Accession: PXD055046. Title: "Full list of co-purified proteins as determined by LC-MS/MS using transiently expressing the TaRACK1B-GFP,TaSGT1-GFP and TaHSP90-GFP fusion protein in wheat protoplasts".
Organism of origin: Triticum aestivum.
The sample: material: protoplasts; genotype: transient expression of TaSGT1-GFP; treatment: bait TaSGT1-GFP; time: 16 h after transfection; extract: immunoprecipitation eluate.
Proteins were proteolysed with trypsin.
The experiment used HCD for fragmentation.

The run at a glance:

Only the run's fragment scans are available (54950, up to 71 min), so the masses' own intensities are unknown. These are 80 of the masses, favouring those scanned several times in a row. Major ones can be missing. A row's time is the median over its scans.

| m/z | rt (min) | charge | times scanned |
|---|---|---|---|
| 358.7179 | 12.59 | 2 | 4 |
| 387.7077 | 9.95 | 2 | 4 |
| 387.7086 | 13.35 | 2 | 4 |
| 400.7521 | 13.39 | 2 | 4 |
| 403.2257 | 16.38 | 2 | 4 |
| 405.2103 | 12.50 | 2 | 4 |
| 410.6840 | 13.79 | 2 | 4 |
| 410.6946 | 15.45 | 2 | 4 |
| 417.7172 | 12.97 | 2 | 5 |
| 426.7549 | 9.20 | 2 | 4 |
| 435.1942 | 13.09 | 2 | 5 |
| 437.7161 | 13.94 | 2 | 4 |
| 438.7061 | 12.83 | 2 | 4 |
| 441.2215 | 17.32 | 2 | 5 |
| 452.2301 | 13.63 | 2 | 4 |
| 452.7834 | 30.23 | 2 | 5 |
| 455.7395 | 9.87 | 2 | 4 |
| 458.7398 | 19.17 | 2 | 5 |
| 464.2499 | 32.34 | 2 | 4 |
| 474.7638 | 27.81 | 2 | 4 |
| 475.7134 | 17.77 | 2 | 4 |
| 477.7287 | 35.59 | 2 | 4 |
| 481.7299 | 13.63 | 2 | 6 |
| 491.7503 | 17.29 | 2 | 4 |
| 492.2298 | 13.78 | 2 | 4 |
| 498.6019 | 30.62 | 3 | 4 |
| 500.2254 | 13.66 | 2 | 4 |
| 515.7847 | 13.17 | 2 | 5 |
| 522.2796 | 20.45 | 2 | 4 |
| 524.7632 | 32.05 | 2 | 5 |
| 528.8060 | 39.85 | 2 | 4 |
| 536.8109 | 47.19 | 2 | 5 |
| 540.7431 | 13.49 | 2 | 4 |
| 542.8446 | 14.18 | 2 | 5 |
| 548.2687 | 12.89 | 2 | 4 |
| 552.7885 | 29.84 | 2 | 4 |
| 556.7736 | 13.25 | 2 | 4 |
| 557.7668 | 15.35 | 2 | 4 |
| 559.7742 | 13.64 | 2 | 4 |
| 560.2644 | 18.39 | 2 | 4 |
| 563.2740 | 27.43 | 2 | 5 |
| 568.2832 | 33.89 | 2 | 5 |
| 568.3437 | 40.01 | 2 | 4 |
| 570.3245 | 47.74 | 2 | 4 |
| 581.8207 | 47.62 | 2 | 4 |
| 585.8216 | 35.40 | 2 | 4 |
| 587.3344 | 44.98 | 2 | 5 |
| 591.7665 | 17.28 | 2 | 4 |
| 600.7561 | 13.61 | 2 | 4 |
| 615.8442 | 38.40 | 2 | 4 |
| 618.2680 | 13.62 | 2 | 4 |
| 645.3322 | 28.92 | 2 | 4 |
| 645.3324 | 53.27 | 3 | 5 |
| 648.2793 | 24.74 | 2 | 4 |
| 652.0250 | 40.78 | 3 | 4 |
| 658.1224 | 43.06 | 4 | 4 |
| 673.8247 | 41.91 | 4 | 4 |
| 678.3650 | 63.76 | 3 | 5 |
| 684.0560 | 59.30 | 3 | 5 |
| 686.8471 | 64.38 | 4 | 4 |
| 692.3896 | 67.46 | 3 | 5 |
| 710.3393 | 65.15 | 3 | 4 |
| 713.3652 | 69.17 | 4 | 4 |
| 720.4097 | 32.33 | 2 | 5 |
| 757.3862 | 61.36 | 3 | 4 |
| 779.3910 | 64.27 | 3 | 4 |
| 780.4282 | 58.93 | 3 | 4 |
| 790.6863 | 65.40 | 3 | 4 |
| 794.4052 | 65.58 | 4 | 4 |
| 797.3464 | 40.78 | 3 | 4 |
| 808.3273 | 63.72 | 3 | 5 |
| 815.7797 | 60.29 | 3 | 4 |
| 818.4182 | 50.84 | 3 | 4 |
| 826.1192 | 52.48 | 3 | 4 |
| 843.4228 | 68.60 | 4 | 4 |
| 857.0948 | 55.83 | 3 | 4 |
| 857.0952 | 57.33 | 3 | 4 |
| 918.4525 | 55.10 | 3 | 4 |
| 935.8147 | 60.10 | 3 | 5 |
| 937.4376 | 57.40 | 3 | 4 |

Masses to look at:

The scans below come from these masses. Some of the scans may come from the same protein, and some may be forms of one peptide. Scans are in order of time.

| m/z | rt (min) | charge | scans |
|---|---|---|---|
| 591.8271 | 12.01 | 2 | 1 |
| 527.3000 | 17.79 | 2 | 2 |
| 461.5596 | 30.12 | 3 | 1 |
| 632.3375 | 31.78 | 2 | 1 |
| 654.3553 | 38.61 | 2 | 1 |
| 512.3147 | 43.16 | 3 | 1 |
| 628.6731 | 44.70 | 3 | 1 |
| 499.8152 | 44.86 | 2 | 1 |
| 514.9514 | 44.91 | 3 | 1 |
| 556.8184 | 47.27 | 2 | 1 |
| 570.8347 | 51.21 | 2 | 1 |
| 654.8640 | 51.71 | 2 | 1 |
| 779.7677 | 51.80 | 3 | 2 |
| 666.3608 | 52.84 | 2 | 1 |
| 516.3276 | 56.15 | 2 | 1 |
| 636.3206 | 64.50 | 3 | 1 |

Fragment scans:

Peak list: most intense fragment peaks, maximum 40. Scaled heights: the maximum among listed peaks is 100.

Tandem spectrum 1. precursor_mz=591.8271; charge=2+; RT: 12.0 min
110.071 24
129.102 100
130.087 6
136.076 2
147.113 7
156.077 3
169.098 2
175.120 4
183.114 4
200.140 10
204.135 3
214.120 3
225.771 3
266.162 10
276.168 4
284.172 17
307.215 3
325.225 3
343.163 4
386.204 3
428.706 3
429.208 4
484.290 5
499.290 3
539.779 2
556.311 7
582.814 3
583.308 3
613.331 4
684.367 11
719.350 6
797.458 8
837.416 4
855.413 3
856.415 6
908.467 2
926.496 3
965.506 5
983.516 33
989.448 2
Putative IDs: {"AKGELAESIHK": "very high, 99%"}
Peak labels:
110.07 → Imm-H
129.10 → y1-H2O
130.09 → y1-NH3
147.11 → y1
183.11 → b2-NH3
200.14 → b2
266.16 → y2-H2O
284.17 → y2
386.20 → b4
484.29 → y4
499.29 → b5
556.31 → y10^2
613.33 → y5
684.37 → y6
797.46 → y7
926.50 → y8
965.51 → y9-H2O
983.52 → y9

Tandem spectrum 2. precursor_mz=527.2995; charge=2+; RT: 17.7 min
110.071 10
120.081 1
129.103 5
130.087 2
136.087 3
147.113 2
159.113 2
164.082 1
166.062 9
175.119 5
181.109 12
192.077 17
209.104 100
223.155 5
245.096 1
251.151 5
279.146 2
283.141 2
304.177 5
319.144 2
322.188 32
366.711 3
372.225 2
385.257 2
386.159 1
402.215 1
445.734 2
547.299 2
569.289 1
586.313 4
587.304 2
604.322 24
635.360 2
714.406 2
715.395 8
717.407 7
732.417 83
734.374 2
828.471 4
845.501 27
Putative IDs: {"AHLPANFRK": "very high, 99%"}
Peak labels:
110.07 → Imm-H
120.08 → Imm-F
129.10 → y1-H2O
130.09 → y1-NH3
147.11 → y1
181.11 → a2
209.10 → b2
223.16 → int HL-CO
251.15 → int HL
283.14 → int PAN
304.18 → b3-H2O
322.19 → b3
366.71 → y6^2
445.73 → b8-NH3^2
547.30 → y4-NH3
586.31 → b6-H2O
604.32 → b6
635.36 → y5
715.40 → y6-NH3
732.42 → y6
828.47 → y7-NH3
845.50 → y7

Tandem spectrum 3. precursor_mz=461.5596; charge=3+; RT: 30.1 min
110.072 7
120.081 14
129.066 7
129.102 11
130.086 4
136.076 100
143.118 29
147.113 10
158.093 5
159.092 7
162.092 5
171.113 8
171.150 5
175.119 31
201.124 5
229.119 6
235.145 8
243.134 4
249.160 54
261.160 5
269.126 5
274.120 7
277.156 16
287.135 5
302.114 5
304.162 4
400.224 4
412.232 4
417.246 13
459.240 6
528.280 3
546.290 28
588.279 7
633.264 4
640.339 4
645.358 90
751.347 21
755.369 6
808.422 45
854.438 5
Putative IDs: {"GADWVVDEVHQK": "high, 90%"}
Peak labels:
110.07 → Imm-H
129.07 → b2
129.10 → y1-H2O
130.09 → y1-NH3
147.11 → y1
159.09 → Imm-W
412.23 → y3
640.34 → y5
755.37 → y6
854.44 → y7

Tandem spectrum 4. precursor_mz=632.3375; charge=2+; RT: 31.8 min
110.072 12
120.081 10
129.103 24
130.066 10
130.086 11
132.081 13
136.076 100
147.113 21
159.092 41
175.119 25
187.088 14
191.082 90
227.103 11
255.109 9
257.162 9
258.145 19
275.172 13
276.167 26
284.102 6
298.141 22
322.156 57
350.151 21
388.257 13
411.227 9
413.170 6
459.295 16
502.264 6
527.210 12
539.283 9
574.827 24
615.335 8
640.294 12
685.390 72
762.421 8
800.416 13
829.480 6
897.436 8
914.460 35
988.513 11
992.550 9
Putative IDs: {"DRYTLLPETR": "very high, 99%"}
Peak labels:
136.08 → Imm-Y
175.12 → y1
255.11 → b2-NH3
276.17 → y2
502.26 → y4
574.83 → y9^2
762.42 → b6
829.48 → y7
988.51 → b8
992.55 → y8
Probable second peptide in the scan: YWNDPEALQK (2+, m/z 632.30): y1 147.11, y2 275.17, b2 350.15, y3 388.26, y4 459.30, y6 685.39, y7 800.42, y8 914.46

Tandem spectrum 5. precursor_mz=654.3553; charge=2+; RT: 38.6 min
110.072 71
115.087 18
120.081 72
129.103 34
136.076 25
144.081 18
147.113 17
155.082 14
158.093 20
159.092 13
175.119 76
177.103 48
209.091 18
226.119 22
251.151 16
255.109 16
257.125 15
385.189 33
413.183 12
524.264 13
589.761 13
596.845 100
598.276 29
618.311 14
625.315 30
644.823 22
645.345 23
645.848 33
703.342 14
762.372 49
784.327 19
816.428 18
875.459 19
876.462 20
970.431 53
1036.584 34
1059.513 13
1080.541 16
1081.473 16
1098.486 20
Putative IDs: {"DRGSTSVLLGFR": "high, 90%"}
Peak labels:
120.08 → Imm-F
158.09 → y1-NH3
175.12 → y1
255.11 → b2-NH3
596.85 → y11^2
645.35 → precursor-H2O^2
645.85 → precursor-NH3^2
703.34 → b7
816.43 → b8
1036.58 → y10

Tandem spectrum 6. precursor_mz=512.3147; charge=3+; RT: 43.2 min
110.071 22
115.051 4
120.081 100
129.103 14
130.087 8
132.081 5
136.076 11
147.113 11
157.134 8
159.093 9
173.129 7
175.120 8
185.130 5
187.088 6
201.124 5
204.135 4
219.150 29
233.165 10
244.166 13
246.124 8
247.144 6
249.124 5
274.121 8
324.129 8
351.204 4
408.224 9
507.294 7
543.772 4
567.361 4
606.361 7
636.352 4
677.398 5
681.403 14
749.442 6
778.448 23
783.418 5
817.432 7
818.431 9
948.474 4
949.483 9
Putative IDs: none found
Part of the spectrum fits: FVTAVVGFGK (2+, m/z 512.79): y1 147.11, y2 204.14, b2 247.14, y3 351.20, y4 408.22, y5 507.29, y6 606.36, y7 677.40, y8 778.45

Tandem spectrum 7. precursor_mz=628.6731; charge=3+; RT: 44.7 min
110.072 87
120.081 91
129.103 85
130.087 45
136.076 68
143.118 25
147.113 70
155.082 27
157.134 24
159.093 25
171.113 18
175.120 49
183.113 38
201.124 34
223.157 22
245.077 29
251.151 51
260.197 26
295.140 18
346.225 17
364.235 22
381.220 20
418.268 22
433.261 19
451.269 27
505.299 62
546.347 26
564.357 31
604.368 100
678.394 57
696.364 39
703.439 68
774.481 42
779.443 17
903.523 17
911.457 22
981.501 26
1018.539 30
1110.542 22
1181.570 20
Putative IDs: none found

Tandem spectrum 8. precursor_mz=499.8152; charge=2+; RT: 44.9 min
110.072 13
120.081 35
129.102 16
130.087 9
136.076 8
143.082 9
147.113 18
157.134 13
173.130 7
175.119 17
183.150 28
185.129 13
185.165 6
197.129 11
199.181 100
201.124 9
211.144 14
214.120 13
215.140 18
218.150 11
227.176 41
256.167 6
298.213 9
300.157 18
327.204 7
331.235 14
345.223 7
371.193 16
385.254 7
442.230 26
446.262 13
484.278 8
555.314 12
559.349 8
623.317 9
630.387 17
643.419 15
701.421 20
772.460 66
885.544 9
Putative IDs: {"LLAAALDIAK": "very high, 99%"}
Peak labels:
129.10 → y1-H2O
130.09 → y1-NH3
143.08 → int AA
147.11 → y1
157.13 → int LA-CO
185.13 → int LA
199.18 → a2
201.12 → y2-NH3
214.12 → int AAA
218.15 → y2
227.18 → b2
256.17 → int LAA
298.21 → b3
300.16 → int ALD
327.20 → int LAAA
331.24 → y3
371.19 → int AALD
446.26 → y4
559.35 → y5
630.39 → y6
701.42 → y7
772.46 → y8
885.54 → y9

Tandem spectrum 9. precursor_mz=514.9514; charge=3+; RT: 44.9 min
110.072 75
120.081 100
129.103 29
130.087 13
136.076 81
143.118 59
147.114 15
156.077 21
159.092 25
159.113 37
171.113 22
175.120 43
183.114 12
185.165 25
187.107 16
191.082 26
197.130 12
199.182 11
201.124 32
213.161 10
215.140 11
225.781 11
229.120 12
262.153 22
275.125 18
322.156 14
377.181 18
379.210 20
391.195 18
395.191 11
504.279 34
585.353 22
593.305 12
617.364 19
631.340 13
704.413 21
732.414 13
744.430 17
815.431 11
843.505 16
Putative IDs: {"RIPFAFLEDIHGK": "high, 90%"}
Peak labels:
110.07 → Imm-H
120.08 → Imm-F
129.10 → y1-H2O
130.09 → y1-NH3
147.11 → y1
175.12 → b3-H2O^2
187.11 → y2-NH3
585.35 → b5
732.41 → b6

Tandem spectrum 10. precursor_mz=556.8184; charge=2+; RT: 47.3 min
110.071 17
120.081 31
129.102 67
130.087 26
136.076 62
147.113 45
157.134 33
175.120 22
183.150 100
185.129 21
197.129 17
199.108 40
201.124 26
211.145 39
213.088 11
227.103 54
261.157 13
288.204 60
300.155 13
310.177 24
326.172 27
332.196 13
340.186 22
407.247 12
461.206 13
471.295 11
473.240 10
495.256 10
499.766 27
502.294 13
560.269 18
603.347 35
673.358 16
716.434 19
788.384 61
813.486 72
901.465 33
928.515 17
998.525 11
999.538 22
Putative IDs: {"LADPLTVDLR": "very high, 99%"}
Peak labels:
157.13 → a2
175.12 → y1
185.13 → b2
288.20 → y2
300.16 → b3
326.17 → int DPL
407.25 → y7^2
502.29 → y4
603.35 → y5
716.43 → y6
813.49 → y7
928.52 → y8
999.54 → y9
Probable second peptide in the scan: LPIDLSYYK (2+, m/z 556.31): y1 147.11, b2 211.15, y2 310.18, y3 473.24, y4 560.27, y5 673.36, y6 788.38, y7 901.47, y8 998.53

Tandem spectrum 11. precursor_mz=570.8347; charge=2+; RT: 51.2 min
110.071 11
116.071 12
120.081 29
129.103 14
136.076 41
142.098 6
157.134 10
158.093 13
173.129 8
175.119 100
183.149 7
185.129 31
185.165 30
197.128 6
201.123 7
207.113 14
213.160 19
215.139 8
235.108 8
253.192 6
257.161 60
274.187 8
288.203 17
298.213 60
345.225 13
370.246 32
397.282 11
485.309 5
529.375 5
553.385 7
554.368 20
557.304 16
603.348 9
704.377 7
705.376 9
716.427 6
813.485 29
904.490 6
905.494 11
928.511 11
Putative IDs: {"LVDPLTVDLR": "very high, 99%"}
Peak labels:
158.09 → y1-NH3
175.12 → y1
185.17 → a2
213.16 → b2
288.20 → y2
603.35 → y5
716.43 → y6
813.49 → y7
928.51 → y8

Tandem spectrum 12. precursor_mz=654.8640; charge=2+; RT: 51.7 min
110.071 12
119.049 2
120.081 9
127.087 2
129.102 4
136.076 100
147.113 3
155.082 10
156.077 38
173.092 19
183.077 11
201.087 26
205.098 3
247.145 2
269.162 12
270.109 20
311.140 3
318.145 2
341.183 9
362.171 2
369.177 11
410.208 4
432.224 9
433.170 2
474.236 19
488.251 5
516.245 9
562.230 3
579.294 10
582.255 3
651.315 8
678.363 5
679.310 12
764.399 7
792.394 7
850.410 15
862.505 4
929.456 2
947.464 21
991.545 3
Putative IDs: {"FGIEGPIYLTAK": "high, 90%"}
Peak labels:
120.08 → Imm-F
129.10 → y1-H2O
136.08 → Imm-Y
147.11 → y1
205.10 → b2
862.51 → y8
991.55 → y9

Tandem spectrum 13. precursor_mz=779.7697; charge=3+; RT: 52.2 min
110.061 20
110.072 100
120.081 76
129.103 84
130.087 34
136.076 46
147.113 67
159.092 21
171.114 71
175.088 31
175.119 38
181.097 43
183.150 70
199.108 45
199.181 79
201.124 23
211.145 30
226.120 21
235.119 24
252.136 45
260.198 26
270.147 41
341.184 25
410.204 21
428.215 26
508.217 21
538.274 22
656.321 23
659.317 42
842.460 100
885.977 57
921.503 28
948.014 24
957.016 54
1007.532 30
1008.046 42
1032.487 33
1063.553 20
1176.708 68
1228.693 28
Putative IDs: {"LLPTAASPGESHPHLILDDILK": "low, 45%", "LLPTAASPGESHPHLILDDLLK": "low, 45%"}
These differ only by I and L, which have the same mass.
Peak labels under the best match:
110.07 → Imm-H
129.10 → y1-H2O
130.09 → y1-NH3
147.11 → y1
199.18 → a2
252.14 → int PTA-H2O
260.20 → y2
270.15 → int PTA
341.18 → int PTAA
428.22 → int PTAAS
508.22 → int PGESH
842.46 → y15^2
885.98 → y16^2
921.50 → y17^2
948.01 → y18-H2O^2
957.02 → y18^2
1007.53 → y19^2
1176.71 → y10

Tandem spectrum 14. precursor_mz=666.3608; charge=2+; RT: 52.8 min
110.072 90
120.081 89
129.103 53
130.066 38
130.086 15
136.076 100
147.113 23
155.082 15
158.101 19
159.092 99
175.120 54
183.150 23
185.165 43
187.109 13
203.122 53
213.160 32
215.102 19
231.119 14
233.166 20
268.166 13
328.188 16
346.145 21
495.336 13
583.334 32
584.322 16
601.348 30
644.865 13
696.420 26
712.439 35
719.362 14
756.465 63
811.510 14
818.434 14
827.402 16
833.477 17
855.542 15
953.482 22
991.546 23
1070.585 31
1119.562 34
Putative IDs: {"IVATEVTAWWR": "moderate, 65%"}
Peak labels:
159.09 → Imm-W
175.12 → y1
185.17 → a2
213.16 → b2
719.36 → y5
818.43 → y6
1119.56 → y9

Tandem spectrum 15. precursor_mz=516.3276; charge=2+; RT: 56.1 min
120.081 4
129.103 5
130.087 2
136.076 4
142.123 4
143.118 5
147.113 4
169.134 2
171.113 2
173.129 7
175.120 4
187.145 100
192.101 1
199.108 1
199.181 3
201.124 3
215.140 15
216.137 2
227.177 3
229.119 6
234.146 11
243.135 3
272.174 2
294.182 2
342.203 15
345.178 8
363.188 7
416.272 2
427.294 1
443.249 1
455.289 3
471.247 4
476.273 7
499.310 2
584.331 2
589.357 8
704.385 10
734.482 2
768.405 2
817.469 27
Putative IDs: {"SIPTILIFK": "moderate, 80%", "LEIVGLLFK": "very low, 10%"}
Another sequence also explains some of the peaks.
Peak labels under the best match:
120.08 → Imm-F
129.10 → y1-H2O
130.09 → y1-NH3
147.11 → y1
173.13 → a2
201.12 → b2
294.18 → y2
416.27 → y7^2
734.48 → y6
Probable second peptide in the scan: TILDLLESK (2+, m/z 516.30): b2 215.14, y2 234.15, y3 363.19, b4 443.25, y4 476.27, y5 589.36, y6 704.39, y7 817.47

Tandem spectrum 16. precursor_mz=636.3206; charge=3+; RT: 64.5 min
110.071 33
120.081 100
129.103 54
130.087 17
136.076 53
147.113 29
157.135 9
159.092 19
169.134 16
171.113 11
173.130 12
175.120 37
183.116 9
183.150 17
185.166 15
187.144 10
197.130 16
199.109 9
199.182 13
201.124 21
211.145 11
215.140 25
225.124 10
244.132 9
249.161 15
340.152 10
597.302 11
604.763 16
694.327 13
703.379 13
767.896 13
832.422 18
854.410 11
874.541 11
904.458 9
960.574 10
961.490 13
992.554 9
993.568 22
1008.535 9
Putative IDs: no peptide assigned

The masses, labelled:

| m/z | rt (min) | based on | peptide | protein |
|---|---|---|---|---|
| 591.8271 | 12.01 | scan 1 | AKGELAESIHK | Malate dehydrogenase (A0A3B6MJL5) |
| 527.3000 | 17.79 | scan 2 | AHLPANFRK | Histone H1 (P27806) |
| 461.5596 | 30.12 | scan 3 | GADWVVDEVHQK | Uncharacterized protein (A0A3B6KR61) |
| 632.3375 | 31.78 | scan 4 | DRYTLLPETR | Uricase (A0A9R1FMU7) |
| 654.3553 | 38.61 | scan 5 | DRGSTSVLLGFR | Inositol polyphosphate multikinase (A0A9R1N1S5) |
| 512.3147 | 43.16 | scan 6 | no label | - |
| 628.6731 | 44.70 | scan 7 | no label | - |
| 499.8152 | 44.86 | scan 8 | LLAAALDIAK | Uncharacterized protein (A0A3B6KR61) |
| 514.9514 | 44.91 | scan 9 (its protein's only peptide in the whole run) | RIPFAFLEDIHGK | V-SNARE coiled-coil homology domain-containing protein (A0A9R1LN08) (rests on one peptide) |
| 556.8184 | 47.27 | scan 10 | LADPLTVDLR | a variant or close relative of Uncharacterized protein (A0A3B6KR61) |
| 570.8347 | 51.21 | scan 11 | LVDPLTVDLR | Uncharacterized protein (A0A3B6KR61) |
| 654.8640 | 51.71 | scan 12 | FGIEGPIYLTAK | Uncharacterized protein (A0A3B6KR61) |
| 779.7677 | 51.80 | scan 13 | LLPTAASPGESHPHLILDDILK (I or L uncertain) | Inositol polyphosphate multikinase (A0A9R1N1S5) |
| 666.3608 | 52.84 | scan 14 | IVATEVTAWWR (uncertain) | Uricase (A0A9R1FMU7), if the peptide is right |
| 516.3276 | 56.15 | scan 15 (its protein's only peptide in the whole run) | SIPTILIFK (uncertain) | Thioredoxin domain-containing protein (A0A9R1N3E2), if the peptide is right (rests on one peptide) |
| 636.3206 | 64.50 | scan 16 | no label | - |

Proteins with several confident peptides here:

- Scans 3, 8, 10, 11 and 12: 5 peptides of Uncharacterized protein (LOC123105785, A0A3B6KR61) or of its close relatives.
- Scans 5 and 13: 2 peptides of Inositol polyphosphate multikinase (CFC21_099373, A0A9R1N1S5). These scans cover residues 153-174 and 207-218 of its 362 residues.